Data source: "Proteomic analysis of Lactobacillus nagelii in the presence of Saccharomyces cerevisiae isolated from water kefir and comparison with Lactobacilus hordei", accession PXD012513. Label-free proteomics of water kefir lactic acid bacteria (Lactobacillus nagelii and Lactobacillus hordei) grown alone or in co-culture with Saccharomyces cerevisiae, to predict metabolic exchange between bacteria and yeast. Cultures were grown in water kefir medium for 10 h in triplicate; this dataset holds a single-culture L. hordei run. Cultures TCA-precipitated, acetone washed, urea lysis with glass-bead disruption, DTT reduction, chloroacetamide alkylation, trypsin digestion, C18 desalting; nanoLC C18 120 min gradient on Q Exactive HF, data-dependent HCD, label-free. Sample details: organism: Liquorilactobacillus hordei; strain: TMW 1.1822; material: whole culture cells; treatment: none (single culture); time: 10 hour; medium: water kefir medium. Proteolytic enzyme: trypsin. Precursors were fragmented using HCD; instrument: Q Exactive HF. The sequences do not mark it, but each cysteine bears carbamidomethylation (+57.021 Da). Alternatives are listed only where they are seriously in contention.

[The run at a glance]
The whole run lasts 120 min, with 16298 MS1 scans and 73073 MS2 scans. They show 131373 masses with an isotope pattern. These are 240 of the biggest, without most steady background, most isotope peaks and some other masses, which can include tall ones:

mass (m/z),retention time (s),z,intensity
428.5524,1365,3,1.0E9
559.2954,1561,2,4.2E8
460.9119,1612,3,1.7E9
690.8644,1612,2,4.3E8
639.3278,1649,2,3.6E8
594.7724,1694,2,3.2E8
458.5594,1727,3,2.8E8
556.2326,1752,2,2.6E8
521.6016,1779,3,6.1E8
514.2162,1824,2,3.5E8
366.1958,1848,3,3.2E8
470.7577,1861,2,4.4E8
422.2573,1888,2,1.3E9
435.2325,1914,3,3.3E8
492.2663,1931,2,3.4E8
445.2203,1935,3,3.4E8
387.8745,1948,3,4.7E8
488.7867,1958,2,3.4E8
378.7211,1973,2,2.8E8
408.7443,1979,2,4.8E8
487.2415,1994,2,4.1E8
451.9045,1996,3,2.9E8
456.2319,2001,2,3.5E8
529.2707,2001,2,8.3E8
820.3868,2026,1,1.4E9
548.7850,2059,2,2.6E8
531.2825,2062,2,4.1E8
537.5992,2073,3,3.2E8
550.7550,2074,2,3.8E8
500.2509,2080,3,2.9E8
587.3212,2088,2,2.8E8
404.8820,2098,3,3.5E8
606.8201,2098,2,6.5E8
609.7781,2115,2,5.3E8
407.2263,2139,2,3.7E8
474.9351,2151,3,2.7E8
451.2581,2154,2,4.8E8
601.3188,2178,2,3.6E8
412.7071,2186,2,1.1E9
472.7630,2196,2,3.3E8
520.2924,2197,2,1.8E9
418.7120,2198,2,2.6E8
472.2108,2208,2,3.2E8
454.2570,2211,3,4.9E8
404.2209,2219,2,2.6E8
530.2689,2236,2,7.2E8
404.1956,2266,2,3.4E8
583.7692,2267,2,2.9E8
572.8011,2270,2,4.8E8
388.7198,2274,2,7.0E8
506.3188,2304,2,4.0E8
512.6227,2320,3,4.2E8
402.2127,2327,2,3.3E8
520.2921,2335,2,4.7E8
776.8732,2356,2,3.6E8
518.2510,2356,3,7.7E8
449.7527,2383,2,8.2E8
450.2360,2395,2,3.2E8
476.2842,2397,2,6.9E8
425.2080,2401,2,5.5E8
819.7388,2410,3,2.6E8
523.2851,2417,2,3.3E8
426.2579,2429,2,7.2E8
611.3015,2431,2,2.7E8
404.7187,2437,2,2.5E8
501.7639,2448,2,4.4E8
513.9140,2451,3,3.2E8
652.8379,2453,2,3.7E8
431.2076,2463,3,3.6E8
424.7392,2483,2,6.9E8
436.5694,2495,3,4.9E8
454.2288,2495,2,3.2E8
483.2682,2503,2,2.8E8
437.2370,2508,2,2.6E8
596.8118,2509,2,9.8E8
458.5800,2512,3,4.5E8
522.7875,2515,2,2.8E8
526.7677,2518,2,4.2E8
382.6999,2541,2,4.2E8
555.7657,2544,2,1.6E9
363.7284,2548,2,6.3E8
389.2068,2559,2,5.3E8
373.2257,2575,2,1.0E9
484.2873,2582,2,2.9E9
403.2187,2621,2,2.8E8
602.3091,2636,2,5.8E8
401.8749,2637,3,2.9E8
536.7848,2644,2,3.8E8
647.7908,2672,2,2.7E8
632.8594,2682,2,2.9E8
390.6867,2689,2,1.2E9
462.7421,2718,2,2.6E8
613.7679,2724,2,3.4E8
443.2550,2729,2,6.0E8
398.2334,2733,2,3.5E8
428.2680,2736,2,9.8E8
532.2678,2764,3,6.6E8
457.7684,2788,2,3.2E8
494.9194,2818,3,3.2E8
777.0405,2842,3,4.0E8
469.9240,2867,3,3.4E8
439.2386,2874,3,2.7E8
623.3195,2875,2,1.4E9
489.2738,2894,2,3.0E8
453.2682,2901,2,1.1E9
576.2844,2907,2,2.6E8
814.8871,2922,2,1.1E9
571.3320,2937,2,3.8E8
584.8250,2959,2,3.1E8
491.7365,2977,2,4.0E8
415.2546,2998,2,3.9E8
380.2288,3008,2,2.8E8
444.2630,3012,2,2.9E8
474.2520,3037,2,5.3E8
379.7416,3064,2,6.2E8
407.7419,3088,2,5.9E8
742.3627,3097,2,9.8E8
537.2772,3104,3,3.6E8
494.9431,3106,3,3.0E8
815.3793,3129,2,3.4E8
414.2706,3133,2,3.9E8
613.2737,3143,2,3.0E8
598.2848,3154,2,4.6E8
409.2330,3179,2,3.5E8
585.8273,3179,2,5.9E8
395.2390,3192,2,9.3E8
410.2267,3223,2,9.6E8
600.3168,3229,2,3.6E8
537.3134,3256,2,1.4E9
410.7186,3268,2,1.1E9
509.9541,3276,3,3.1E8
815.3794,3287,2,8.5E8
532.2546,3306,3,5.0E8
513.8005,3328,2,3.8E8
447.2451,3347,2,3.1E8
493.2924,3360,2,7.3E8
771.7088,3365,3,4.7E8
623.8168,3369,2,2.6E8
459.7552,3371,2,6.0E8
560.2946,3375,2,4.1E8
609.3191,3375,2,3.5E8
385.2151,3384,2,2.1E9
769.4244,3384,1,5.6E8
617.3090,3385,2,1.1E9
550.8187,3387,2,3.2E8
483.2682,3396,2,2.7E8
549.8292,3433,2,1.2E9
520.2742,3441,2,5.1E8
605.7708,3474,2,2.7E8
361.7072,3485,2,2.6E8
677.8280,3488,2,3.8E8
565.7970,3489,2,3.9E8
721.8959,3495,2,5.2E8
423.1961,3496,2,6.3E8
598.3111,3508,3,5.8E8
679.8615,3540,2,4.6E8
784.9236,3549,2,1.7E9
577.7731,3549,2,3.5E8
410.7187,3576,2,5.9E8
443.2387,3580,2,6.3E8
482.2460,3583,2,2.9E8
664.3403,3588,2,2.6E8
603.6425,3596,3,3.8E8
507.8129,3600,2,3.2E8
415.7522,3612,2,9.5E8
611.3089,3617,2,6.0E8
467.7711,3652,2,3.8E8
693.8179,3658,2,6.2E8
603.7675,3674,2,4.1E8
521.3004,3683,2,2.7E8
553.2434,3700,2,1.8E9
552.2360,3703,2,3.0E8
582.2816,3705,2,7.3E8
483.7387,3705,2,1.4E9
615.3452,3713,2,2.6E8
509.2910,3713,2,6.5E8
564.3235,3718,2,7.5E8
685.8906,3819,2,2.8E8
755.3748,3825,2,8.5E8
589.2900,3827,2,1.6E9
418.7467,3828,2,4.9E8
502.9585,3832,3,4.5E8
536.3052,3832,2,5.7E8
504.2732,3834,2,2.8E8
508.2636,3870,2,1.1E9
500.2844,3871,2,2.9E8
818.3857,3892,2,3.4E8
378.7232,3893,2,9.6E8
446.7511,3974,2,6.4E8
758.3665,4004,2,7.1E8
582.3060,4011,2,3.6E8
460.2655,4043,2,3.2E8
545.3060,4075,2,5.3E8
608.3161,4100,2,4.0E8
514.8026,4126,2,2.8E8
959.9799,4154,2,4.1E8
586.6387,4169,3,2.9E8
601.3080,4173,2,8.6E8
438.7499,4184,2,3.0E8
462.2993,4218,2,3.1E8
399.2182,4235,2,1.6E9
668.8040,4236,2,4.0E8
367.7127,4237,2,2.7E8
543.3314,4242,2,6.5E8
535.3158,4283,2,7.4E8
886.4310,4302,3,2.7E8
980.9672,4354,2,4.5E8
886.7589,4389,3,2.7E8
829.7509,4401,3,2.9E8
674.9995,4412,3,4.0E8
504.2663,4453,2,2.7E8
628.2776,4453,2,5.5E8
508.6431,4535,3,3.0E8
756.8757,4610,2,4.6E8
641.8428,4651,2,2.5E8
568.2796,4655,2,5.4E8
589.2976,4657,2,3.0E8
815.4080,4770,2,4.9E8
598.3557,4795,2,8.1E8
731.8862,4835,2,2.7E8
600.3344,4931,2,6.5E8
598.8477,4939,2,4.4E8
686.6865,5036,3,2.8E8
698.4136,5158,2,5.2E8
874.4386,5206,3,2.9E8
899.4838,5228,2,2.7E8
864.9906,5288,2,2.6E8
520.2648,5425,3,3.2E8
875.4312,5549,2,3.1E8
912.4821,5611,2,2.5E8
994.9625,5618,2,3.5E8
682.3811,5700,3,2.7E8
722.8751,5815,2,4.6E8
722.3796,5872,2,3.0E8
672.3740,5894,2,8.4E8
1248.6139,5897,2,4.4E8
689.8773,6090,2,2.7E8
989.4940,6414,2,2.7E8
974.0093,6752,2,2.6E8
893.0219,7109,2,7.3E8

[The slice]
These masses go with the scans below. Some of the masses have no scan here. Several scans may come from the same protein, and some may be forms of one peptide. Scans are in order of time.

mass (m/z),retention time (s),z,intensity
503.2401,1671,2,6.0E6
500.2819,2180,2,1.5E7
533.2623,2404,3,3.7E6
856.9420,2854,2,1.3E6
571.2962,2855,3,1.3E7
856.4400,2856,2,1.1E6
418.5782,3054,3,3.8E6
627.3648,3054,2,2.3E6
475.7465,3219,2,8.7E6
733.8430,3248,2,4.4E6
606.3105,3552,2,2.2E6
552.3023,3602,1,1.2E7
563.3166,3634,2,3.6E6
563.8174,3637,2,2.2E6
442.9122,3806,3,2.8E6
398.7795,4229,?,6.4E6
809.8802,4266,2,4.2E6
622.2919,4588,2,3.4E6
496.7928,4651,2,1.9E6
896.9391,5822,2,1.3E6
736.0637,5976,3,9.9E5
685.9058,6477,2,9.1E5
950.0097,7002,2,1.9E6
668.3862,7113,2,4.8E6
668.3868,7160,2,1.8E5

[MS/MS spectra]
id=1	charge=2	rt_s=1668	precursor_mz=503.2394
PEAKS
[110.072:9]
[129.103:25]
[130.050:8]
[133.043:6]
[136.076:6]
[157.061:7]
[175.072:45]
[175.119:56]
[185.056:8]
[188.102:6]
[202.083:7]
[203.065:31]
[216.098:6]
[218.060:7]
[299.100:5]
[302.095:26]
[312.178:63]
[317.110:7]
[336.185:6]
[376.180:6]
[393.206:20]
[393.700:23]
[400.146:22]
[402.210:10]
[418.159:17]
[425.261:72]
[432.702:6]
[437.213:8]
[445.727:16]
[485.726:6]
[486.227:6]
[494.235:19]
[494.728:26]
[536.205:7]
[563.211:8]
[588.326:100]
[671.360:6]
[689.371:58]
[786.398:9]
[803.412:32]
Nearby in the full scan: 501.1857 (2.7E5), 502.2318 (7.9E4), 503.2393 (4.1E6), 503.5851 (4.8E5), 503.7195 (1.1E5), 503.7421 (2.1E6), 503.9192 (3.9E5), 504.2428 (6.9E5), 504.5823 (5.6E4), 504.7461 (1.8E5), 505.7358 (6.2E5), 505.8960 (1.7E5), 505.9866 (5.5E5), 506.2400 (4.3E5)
Peptide call: DSNTYIHR
Confidence: 99%
Source protein: Helicase (BSQ49_02180, A0A3Q8CX32, Liquorilactobacillus hordei)
Interpreted peaks: 110.072 [immonium H] | 136.076 [immonium Y] | 175.072 [a2] | 175.119 [y1] | 185.056 [b2-H2O] | 188.102 [internal NT-CO] | 202.083 [internal SN] | 203.065 [b2] | 216.098 [internal NT] | 299.100 [b3-H2O] | 312.178 [y2] | 317.110 [b3] | 336.185 [y5-H2O^2] | 393.206 [y6-H2O^2] | 393.700 [y6-NH3^2] | 400.146 [b4-H2O] | 402.210 [y6^2] | 418.159 [b4] | 425.261 [y3] | 437.213 [y7-NH3^2] | 445.727 [y7^2] | 494.235 [precursor-H2O^2] | 494.728 [precursor-NH3^2] | 563.211 [b5-H2O] | 588.326 [y4] | 671.360 [y5-H2O] | 689.371 [y5] | 786.398 [y6-NH3] | 803.412 [y6]

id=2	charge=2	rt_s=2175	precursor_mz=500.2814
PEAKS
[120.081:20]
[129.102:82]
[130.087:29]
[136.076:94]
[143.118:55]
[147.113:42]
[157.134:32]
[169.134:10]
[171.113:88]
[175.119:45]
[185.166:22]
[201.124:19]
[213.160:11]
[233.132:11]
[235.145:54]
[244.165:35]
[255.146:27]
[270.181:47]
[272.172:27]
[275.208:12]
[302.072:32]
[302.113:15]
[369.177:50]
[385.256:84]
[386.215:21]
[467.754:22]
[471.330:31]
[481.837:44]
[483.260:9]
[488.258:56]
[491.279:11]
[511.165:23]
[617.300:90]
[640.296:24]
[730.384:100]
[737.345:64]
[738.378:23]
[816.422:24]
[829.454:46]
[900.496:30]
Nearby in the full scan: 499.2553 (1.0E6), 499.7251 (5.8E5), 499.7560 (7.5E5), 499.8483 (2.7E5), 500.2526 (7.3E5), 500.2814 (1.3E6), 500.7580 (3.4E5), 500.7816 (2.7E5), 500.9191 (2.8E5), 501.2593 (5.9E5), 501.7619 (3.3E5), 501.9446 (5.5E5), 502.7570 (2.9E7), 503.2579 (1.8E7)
Peptide call: VAVLEGQQR
Confidence: 99%
Source protein: Helicase (BSQ49_02180, A0A3Q8CX32, Liquorilactobacillus hordei)
Interpreted peaks: 143.118 [a2] | 171.113 [b2] | 175.119 [y1] | 270.181 [b3] | 488.258 [y4] | 491.279 [precursor-H2O^2] | 617.300 [y5] | 730.384 [y6] | 829.454 [y7] | 900.496 [y8]

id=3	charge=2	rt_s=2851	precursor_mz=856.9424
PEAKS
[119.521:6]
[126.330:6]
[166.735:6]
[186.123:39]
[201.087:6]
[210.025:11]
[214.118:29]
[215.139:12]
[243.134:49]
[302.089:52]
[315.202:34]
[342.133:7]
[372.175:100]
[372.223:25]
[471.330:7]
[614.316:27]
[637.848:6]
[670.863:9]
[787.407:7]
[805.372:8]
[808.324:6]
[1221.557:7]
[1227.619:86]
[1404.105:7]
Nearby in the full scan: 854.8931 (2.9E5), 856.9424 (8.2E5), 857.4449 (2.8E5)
Peptide call: IEELPEDVKESQPAK via the M+1 peak
Confidence: 90%
Source protein: Helicase (BSQ49_02180, A0A3Q8CX32, Liquorilactobacillus hordei)
Interpreted peaks: 215.139 [a2] | 243.134 [b2] | 315.202 [y3] | 372.175 [b3] | 614.316 [y11^2] | 670.863 [y12^2] | 1227.619 [y11]

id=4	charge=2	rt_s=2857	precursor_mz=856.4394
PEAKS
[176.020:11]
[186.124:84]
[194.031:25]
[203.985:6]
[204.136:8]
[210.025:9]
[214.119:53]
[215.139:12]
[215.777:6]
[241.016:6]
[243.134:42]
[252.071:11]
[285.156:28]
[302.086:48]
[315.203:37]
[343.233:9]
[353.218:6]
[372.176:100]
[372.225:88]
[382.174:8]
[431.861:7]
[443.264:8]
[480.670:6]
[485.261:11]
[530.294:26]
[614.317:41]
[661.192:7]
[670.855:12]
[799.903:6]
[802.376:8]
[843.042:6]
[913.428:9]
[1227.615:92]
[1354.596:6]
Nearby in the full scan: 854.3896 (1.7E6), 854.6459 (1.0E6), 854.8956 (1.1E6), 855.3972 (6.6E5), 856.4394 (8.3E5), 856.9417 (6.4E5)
Peptide call: IEELPEDVKESQPAK
Confidence: 99%
Source protein: Helicase (BSQ49_02180, A0A3Q8CX32, Liquorilactobacillus hordei)
Interpreted peaks: 215.139 [a2] | 243.134 [b2] | 315.203 [y3] | 372.176 [b3] | 443.264 [y4] | 485.261 [b4] | 530.294 [y5] | 614.317 [y11^2] | 670.855 [y12^2] | 799.903 [y14^2] | 1227.615 [y11]

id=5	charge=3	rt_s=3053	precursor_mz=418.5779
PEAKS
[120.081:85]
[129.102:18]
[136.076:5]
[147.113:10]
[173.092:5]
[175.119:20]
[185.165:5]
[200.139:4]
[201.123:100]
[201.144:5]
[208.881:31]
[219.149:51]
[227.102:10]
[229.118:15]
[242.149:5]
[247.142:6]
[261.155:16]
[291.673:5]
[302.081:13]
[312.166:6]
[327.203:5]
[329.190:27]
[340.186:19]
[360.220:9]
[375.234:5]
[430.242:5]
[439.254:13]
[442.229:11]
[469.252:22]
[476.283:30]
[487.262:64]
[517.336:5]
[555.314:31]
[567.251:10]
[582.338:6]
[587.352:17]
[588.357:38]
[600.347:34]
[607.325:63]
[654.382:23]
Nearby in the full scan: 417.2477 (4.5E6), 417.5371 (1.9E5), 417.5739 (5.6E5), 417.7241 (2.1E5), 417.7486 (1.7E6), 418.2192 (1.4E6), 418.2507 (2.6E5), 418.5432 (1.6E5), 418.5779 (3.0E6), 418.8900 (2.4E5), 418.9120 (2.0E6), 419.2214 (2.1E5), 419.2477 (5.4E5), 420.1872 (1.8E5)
Peptide call: KSPEIVIGTPGR
Confidence: 99%
Source protein: Helicase (BSQ49_02180, A0A3Q8CX32, Liquorilactobacillus hordei)
Interpreted peaks: 175.119 [y1] | 291.673 [y6-H2O^2] | 312.166 [y3-NH3] | 329.190 [y3] | 340.186 [internal PEI] | 375.234 [b7-H2O^2] | 430.242 [y4] | 439.254 [internal PEIV] | 442.229 [b4] | 469.252 [y5-H2O] | 487.262 [y5] | 555.314 [b5] | 582.338 [y6-H2O] | 600.347 [y6] | 654.382 [b6]

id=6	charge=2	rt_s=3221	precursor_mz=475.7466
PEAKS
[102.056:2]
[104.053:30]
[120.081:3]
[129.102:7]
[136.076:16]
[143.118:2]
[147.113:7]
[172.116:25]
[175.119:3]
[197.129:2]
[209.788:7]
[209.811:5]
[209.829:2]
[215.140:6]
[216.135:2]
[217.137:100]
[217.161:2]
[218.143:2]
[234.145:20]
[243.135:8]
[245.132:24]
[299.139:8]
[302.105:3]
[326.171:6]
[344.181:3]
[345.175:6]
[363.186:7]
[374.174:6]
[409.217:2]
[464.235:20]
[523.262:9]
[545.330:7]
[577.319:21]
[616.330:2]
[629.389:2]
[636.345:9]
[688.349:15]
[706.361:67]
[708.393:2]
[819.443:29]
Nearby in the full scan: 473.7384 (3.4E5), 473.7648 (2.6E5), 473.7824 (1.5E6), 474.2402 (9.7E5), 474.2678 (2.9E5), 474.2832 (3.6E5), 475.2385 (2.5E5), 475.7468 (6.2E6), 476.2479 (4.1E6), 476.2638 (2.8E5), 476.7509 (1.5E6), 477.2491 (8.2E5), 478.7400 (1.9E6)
Peptide call: MLELTESK
Confidence: 99%
Source protein: Helicase (BSQ49_02180, A0A3Q8CX32, Liquorilactobacillus hordei)
Interpreted peaks: 102.056 [immonium E] | 104.053 [immonium M] | 129.102 [y1-H2O] | 147.113 [y1] | 197.129 [internal LT-H2O] | 215.140 [internal LT] | 216.135 [y2-H2O] | 217.137 [a2] | 234.145 [y2] | 243.135 [internal LE] | 245.132 [b2] | 326.171 [internal ELT-H2O] | 344.181 [internal ELT] | 345.175 [y3-H2O] | 363.186 [y3] | 374.174 [b3] | 464.235 [y4] | 577.319 [y5] | 688.349 [y6-H2O] | 706.361 [y6] | 819.443 [y7]

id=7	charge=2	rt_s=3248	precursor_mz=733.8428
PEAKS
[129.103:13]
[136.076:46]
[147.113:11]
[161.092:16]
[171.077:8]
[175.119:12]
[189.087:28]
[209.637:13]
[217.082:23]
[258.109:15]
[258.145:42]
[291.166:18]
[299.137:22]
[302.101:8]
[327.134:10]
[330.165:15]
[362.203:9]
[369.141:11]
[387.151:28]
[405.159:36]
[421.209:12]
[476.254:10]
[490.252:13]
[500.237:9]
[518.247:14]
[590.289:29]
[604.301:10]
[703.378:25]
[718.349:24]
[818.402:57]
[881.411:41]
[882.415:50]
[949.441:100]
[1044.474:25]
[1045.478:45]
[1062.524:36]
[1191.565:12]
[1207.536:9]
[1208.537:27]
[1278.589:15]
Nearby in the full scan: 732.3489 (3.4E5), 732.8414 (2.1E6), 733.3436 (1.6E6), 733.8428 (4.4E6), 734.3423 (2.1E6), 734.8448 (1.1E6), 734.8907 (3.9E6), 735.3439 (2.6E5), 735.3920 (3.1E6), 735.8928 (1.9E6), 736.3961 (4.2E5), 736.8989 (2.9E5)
Peptide call: TSSEIMDINNASGK
Confidence: 99%
Source protein: FAD:protein FMN transferase (BSQ49_00480, A0A3Q8C8D7, Liquorilactobacillus hordei)
Interpreted peaks: 129.103 [y1-H2O] | 147.113 [y1] | 161.092 [a2] | 171.077 [b2-H2O] | 189.087 [b2] | 217.082 [internal SE] | 258.109 [b3-H2O] | 291.166 [y3] | 330.165 [internal SEI] | 362.203 [y4] | 387.151 [b4-H2O] | 405.159 [b4] | 490.252 [a5] | 500.237 [b5-H2O] | 518.247 [b5] | 590.289 [y6] | 703.378 [y7] | 818.402 [y8] | 949.441 [y9] | 1062.524 [y10] | 1191.565 [y11] | 1278.589 [y12]

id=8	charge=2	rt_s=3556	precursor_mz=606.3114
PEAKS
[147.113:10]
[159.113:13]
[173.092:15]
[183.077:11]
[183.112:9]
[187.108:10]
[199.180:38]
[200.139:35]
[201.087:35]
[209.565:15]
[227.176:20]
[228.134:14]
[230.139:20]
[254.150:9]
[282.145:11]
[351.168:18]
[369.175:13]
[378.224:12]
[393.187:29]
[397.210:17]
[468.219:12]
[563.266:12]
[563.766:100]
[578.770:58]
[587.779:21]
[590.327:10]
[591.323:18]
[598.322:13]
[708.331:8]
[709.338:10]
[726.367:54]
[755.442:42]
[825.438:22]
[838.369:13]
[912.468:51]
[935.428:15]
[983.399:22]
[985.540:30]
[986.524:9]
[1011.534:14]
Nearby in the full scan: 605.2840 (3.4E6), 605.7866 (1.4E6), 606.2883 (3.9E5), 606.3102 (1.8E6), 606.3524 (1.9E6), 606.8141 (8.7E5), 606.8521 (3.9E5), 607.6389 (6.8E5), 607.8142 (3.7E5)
Peptide call: EAVSVSEISYK
Confidence: 99%
Source protein: FAD:protein FMN transferase (BSQ49_00480, A0A3Q8C8D7, Liquorilactobacillus hordei)
Interpreted peaks: 147.113 [y1] | 173.092 [a2] | 183.077 [b2-H2O] | 201.087 [b2] | 282.145 [b3-H2O] | 369.175 [b4-H2O] | 397.210 [y3] | 709.338 [y6-NH3] | 726.367 [y6] | 825.438 [y7] | 912.468 [y8] | 1011.534 [y9]

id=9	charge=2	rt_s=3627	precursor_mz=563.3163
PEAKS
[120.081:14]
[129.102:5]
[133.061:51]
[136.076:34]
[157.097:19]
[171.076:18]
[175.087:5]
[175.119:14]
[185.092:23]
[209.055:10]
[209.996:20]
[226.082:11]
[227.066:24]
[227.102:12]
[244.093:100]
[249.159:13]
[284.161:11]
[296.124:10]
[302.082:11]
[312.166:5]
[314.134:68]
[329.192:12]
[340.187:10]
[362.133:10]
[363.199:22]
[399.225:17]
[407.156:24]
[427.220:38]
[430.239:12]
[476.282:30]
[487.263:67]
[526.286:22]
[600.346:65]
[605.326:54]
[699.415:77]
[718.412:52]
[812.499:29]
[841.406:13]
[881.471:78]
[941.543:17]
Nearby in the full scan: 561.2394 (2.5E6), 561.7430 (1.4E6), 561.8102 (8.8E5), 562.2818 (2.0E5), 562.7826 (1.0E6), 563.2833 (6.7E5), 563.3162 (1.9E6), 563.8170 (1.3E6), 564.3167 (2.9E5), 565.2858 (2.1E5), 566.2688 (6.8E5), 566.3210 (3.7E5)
Against scan 5, the neutral mass is about 128.09 Da lighter. Recurring here: that scan's y1, y3, y4, y5 and y6. Moved by the same mass: that scan's b4 to 314.134 (b3 here), b5 to 427.220 (b4 here), b6 to 526.286 (b5 here).
Peptide call: SPEIVIGTPGR
Confidence: 99%
Source protein: Helicase (BSQ49_02180, A0A3Q8CX32, Liquorilactobacillus hordei)
Interpreted peaks: 157.097 [a2] | 175.119 [y1] | 185.092 [b2] | 227.102 [internal PE] | 296.124 [b3-H2O] | 312.166 [y3-NH3] | 314.134 [b3] | 329.192 [y3] | 340.187 [internal PEI] | 399.225 [a4] | 427.220 [b4] | 430.239 [y4] | 487.263 [y5] | 526.286 [b5] | 600.346 [y6] | 699.415 [y7] | 812.499 [y8] | 941.543 [y9]

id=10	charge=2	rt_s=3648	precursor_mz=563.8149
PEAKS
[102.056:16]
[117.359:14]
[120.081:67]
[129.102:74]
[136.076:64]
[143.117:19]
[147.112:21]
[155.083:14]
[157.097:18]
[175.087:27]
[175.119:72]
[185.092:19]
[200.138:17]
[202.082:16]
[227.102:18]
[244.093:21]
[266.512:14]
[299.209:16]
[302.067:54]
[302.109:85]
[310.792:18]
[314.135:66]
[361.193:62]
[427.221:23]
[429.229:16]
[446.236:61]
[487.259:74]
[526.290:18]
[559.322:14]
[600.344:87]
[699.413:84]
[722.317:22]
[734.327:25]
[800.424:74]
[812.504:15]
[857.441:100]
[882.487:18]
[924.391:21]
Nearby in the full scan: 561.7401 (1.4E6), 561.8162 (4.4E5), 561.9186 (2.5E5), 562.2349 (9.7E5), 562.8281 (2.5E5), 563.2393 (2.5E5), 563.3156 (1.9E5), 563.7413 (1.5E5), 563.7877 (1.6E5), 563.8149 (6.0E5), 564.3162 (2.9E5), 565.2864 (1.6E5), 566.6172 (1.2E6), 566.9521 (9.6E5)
Peptide call: SPEIVIGTPGR via the M+1 peak
Confidence: 99%
Source protein: Helicase (BSQ49_02180, A0A3Q8CX32, Liquorilactobacillus hordei)
Interpreted peaks: 102.056 [immonium E] | 157.097 [a2] | 175.119 [y1] | 185.092 [b2] | 314.135 [b3] | 427.221 [b4] | 487.259 [y5] | 526.290 [b5] | 600.344 [y6] | 699.413 [y7] | 812.504 [y8]

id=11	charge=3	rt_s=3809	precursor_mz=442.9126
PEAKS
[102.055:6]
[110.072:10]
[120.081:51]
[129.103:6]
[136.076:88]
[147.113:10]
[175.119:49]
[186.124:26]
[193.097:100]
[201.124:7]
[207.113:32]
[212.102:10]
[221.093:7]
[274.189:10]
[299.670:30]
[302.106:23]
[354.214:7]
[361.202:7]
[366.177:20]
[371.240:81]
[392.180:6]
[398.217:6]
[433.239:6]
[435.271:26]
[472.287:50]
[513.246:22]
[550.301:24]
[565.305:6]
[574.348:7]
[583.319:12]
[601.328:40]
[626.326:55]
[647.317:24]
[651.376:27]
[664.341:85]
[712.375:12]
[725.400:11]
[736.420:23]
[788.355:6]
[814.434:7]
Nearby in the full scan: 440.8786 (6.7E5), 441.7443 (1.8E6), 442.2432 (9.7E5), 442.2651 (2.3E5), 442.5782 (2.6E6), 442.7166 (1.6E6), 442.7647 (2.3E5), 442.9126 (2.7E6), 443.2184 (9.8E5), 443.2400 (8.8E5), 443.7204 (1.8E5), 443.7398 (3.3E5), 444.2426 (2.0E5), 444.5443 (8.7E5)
Peptide call: VEHFLVETPVR via the M+1 peak
Confidence: 99%
Source protein: Helicase (BSQ49_02180, A0A3Q8CX32, Liquorilactobacillus hordei)
Interpreted peaks: 102.055 [immonium E] | 110.072 [immonium H] | 120.081 [immonium F] | 175.119 [y1] | 186.124 [y3^2] | 201.124 [a2] | 274.189 [y2] | 354.214 [y3-NH3] | 366.177 [b3] | 371.240 [y3] | 398.217 [internal HFL] | 472.287 [y4] | 513.246 [b4] | 583.319 [y5-H2O] | 601.328 [y5] | 626.326 [b5] | 725.400 [b6]

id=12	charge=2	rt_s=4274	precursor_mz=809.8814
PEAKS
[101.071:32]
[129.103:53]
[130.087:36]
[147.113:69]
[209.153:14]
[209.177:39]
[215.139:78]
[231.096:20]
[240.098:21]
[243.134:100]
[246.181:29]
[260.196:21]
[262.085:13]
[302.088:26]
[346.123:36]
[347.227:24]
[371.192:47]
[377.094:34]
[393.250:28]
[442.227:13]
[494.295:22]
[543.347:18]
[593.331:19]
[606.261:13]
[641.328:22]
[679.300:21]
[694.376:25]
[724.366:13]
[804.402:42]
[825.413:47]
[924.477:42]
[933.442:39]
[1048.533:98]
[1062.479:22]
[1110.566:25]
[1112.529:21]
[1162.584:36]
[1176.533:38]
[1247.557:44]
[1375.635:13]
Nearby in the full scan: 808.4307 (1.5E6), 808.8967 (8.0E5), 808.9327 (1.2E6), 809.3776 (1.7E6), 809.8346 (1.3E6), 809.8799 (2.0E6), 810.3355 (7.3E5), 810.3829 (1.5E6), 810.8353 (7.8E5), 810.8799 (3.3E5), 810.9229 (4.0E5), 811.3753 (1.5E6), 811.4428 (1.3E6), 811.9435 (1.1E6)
Peptide call: TEDYSVVTSGIYER
Confidence: 90%
Source protein: FAD:protein FMN transferase (BSQ49_00480, A0A3Q8C8D7, Liquorilactobacillus hordei)
Interpreted peaks: 231.096 [b2] | 346.123 [b3] | 724.366 [y6] | 825.413 [y7] | 924.477 [y8] | 1110.566 [y10]
Likely also present: IEQANEEYM(ox)FSLK, 2+, precursor 809.38. Ions: 147.113 [y1] | 243.134 [b2] | 260.196 [y2] | 347.227 [y3] | 371.192 [b3] | 442.227 [b4] | 494.295 [y4] | 641.328 [y5] | 933.442 [y7] | 1062.479 [y8] | 1247.557 [y10]

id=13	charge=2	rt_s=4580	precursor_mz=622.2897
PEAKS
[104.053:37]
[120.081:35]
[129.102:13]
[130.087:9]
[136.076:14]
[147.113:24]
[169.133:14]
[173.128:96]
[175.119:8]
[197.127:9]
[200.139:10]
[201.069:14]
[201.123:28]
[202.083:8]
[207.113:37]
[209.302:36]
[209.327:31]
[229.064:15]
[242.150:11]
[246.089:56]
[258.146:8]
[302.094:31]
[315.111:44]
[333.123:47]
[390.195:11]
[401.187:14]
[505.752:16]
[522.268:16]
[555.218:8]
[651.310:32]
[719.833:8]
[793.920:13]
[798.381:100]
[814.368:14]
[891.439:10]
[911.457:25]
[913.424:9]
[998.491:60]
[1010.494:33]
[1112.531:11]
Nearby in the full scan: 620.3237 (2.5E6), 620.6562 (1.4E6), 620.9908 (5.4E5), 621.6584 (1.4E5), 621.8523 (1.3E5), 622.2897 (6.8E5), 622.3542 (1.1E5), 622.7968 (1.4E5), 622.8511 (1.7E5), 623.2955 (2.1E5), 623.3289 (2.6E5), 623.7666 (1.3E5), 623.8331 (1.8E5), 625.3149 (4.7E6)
Peptide call: MNSIFENNFK
Confidence: 99%
Source protein: Helicase (BSQ49_02180, A0A3Q8CX32, Liquorilactobacillus hordei)
Interpreted peaks: 104.053 [immonium M] | 120.081 [immonium F] | 129.102 [y1-H2O] | 130.087 [y1-NH3] | 147.113 [y1] | 173.128 [internal SI-CO] | 201.123 [internal SI] | 202.083 [internal NS] | 229.064 [b2-NH3] | 246.089 [b2] | 315.111 [b3-H2O] | 333.123 [b3] | 522.268 [y4] | 651.310 [y5] | 798.381 [y6] | 911.457 [y7] | 998.491 [y8] | 1112.531 [y9]

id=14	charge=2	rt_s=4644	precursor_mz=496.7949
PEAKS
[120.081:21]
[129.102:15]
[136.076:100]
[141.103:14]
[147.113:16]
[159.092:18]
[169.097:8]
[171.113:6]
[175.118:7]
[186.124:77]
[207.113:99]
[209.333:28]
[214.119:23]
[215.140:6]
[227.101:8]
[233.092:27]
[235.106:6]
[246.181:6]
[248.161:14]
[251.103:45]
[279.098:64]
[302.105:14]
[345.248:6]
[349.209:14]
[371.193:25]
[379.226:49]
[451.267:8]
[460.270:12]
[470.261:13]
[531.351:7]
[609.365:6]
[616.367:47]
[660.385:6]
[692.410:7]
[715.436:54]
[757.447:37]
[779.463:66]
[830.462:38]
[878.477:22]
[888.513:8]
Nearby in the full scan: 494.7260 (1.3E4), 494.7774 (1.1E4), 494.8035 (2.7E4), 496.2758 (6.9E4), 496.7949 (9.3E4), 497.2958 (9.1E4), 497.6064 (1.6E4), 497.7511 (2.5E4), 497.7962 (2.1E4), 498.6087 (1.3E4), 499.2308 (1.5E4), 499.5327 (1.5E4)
Peptide call: NVGLIFTTK
Confidence: 75%
Alternatives: something unlisted (prob. 25%)
Source protein: FAD:protein FMN transferase (BSQ49_00480, A0A3Q8C8D7, Liquorilactobacillus hordei), if the peptide is right
Interpreted peaks: 120.081 [immonium F] | 129.102 [y1-H2O] | 147.113 [y1] | 186.124 [a2] | 214.119 [b2] | 248.161 [y2] | 349.209 [y3] | 609.365 [y5] | 779.463 [y7]

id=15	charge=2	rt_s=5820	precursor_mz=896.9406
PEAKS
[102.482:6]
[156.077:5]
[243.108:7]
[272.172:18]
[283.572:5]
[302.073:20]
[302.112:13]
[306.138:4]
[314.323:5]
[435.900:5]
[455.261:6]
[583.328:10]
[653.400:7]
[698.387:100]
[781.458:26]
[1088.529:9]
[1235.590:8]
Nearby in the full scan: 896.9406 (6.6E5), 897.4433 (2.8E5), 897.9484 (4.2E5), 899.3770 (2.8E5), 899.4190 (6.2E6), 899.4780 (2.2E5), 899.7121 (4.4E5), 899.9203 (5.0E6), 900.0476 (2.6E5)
Peptide call: LTNQTFFLEEDSVLH
Confidence: 90%
Source protein: FAD:protein FMN transferase (BSQ49_00480, A0A3Q8C8D7, Liquorilactobacillus hordei)
Interpreted peaks: 156.077 [y1] | 455.261 [y4] | 1088.529 [y9] | 1235.590 [y10]

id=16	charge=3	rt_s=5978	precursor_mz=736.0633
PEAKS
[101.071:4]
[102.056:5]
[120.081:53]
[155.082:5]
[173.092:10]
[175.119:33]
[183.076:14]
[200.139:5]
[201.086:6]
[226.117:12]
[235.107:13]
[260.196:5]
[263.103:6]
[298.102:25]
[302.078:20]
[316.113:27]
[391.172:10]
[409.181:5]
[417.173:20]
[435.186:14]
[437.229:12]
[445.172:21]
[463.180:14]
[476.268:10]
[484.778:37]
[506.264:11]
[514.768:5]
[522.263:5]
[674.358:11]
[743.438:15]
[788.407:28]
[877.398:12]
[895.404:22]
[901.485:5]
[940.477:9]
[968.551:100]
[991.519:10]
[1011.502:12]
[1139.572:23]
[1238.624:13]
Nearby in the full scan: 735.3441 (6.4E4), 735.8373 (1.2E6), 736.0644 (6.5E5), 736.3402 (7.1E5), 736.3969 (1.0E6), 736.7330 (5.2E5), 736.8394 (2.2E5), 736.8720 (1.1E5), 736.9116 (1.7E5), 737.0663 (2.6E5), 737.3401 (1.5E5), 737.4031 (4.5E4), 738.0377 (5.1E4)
Peptide call: LWHIGFADAQVPQNVEIIR
Confidence: 90%
Source protein: FAD:protein FMN transferase (BSQ49_00480, A0A3Q8C8D7, Liquorilactobacillus hordei)
Interpreted peaks: 101.071 [immonium Q] | 102.056 [immonium E] | 120.081 [immonium F] | 175.119 [y1] | 226.117 [internal PQ] | 437.229 [b3] | 476.268 [y8-NH3^2] | 484.778 [y8^2] | 743.438 [y6] | 940.477 [b8] | 968.551 [y8] | 1011.502 [b9] | 1139.572 [b10] | 1238.624 [b11]

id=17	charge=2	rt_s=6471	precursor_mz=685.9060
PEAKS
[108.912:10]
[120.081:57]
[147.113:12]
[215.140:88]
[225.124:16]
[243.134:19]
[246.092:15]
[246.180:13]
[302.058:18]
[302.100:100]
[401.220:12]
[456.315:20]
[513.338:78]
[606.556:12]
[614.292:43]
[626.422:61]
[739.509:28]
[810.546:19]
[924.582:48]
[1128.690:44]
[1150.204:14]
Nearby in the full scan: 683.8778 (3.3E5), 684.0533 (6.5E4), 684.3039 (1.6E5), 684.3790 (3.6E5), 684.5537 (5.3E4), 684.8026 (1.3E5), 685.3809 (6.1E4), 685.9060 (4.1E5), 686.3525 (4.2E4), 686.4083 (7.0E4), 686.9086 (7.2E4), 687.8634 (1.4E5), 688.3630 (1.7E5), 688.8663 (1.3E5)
Peptide call: ELGFNALIGPIVK
Confidence: 99%
Source protein: FAD:protein FMN transferase (BSQ49_00480, A0A3Q8C8D7, Liquorilactobacillus hordei)
Interpreted peaks: 120.081 [immonium F] | 147.113 [y1] | 215.140 [a2] | 225.124 [b2-H2O] | 243.134 [b2] | 246.180 [y2] | 456.315 [y4] | 513.338 [y5] | 614.292 [b6-H2O] | 626.422 [y6] | 739.509 [y7] | 810.546 [y8] | 924.582 [y9] | 1128.690 [y11]

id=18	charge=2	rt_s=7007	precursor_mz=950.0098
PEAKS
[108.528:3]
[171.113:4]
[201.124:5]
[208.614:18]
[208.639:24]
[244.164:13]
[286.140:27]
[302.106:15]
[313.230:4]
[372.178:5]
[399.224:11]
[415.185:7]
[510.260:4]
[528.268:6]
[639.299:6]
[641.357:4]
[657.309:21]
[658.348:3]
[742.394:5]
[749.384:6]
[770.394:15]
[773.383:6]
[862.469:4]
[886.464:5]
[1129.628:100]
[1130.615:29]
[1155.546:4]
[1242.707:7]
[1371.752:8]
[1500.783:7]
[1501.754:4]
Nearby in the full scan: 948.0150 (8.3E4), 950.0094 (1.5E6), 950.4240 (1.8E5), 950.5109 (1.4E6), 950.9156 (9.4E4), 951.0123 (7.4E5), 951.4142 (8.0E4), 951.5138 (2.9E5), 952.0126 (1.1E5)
Peptide call: GLDIEELPAVINYDLPK
Confidence: 99%
Source protein: Helicase (BSQ49_02180, A0A3Q8CX32, Liquorilactobacillus hordei)
Interpreted peaks: 171.113 [b2] | 244.164 [y2] | 286.140 [b3] | 372.178 [internal IEE] | 399.224 [b4] | 510.260 [b5-H2O] | 528.268 [b5] | 639.299 [b6-H2O] | 657.309 [b6] | 742.394 [y13-NH3^2] | 749.384 [y6] | 770.394 [b7] | 862.469 [y7] | 1129.628 [y10] | 1242.707 [y11] | 1371.752 [y12] | 1500.783 [y13]

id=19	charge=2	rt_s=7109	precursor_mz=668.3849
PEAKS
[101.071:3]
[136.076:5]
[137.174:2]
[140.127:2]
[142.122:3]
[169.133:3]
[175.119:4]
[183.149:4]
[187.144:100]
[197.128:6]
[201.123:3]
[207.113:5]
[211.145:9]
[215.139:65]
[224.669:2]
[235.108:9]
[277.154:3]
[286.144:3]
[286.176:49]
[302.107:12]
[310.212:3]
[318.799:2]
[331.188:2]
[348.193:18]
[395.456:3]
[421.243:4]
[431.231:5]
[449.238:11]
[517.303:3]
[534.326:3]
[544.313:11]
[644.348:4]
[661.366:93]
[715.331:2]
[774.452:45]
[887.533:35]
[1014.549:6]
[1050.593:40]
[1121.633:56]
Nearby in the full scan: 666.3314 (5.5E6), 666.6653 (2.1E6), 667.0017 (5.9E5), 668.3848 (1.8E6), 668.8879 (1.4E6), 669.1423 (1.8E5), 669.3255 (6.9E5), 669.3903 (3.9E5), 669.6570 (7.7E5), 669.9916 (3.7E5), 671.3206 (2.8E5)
Peptide call: TLAYLLPLFER
Confidence: 99%
Source protein: Helicase (BSQ49_02180, A0A3Q8CX32, Liquorilactobacillus hordei)
Interpreted peaks: 136.076 [immonium Y] | 175.119 [y1] | 183.149 [internal LP-CO] | 187.144 [a2] | 197.128 [b2-H2O] | 207.113 [internal AY-CO] | 211.145 [internal LP] | 215.139 [b2] | 235.108 [internal AY] | 277.154 [internal YL] | 286.176 [b3] | 331.188 [y5^2] | 348.193 [internal LAY] | 421.243 [a4] | 431.231 [b4-H2O] | 449.238 [b4] | 544.313 [b5-H2O] | 644.348 [y5-NH3] | 661.366 [y5] | 774.452 [y6] | 887.533 [y7] | 1050.593 [y8] | 1121.633 [y9]

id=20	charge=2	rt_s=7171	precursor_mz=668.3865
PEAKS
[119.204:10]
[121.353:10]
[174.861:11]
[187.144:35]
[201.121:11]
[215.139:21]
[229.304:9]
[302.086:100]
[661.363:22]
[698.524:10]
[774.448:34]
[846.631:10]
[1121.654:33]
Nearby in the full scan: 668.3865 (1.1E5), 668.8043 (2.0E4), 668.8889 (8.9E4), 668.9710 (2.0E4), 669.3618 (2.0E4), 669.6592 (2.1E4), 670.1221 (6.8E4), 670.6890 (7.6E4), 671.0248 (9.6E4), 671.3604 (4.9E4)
Same precursor as scan 19. Recurring here: that scan's b2, y5, y6 and y9.
Peptide call: TLAYLLPLFER
Confidence: 90%
Source protein: Helicase (BSQ49_02180, A0A3Q8CX32, Liquorilactobacillus hordei)
Interpreted peaks: 187.144 [a2] | 215.139 [b2] | 661.363 [y5] | 774.448 [y6] | 1121.654 [y9]

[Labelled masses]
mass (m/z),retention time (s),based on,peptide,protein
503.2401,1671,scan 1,DSNTYIHR,Helicase (A0A3Q8CX32)
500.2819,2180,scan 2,VAVLEGQQR,Helicase (A0A3Q8CX32)
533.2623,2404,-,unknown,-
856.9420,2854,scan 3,IEELPEDVKESQPAK via the M+1 peak,Helicase (A0A3Q8CX32)
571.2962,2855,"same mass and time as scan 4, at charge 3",IEELPEDVKESQPAK,Helicase (A0A3Q8CX32)
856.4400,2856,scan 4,IEELPEDVKESQPAK,Helicase (A0A3Q8CX32)
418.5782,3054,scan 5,KSPEIVIGTPGR,Helicase (A0A3Q8CX32)
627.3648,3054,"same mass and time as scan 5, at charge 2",KSPEIVIGTPGR,Helicase (A0A3Q8CX32)
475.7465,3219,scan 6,MLELTESK,Helicase (A0A3Q8CX32)
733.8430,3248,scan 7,TSSEIMDINNASGK,FAD:protein FMN transferase (A0A3Q8C8D7)
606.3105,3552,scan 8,EAVSVSEISYK,FAD:protein FMN transferase (A0A3Q8C8D7)
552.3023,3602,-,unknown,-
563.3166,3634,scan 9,SPEIVIGTPGR,Helicase (A0A3Q8CX32)
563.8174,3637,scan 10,SPEIVIGTPGR via the M+1 peak,Helicase (A0A3Q8CX32)
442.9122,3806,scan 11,VEHFLVETPVR via the M+1 peak,Helicase (A0A3Q8CX32)
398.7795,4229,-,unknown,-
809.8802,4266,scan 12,TEDYSVVTSGIYER,FAD:protein FMN transferase (A0A3Q8C8D7)
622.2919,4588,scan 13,MNSIFENNFK,Helicase (A0A3Q8CX32)
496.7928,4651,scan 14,NVGLIFTTK (uncertain),"FAD:protein FMN transferase (A0A3Q8C8D7), if the peptide is right"
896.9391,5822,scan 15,LTNQTFFLEEDSVLH,FAD:protein FMN transferase (A0A3Q8C8D7)
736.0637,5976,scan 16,LWHIGFADAQVPQNVEIIR,FAD:protein FMN transferase (A0A3Q8C8D7)
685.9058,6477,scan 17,ELGFNALIGPIVK,FAD:protein FMN transferase (A0A3Q8C8D7)
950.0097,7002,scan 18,GLDIEELPAVINYDLPK,Helicase (A0A3Q8CX32)
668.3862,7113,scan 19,TLAYLLPLFER,Helicase (A0A3Q8CX32)
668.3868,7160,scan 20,TLAYLLPLFER,Helicase (A0A3Q8CX32)

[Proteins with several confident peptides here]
- Scans 1, 2, 3, 4, 5, 6, 9, 10, 11, 13, 18, 19 and 20: 10 peptides of Helicase (BSQ49_02180, A0A3Q8CX32, Liquorilactobacillus hordei). These scans cover residues 1-10, 45-55, 110-129, 206-216, 257-265, 293-317 and 366-380 of its 423 residues.
- Scans 7, 8, 12, 15, 16 and 17: 6 peptides of FAD:protein FMN transferase (BSQ49_00480, A0A3Q8C8D7, Liquorilactobacillus hordei). These scans cover residues 46-70, 82-113, 208-221 and 307-321 of its 321 residues. Scan 14 may belong here too.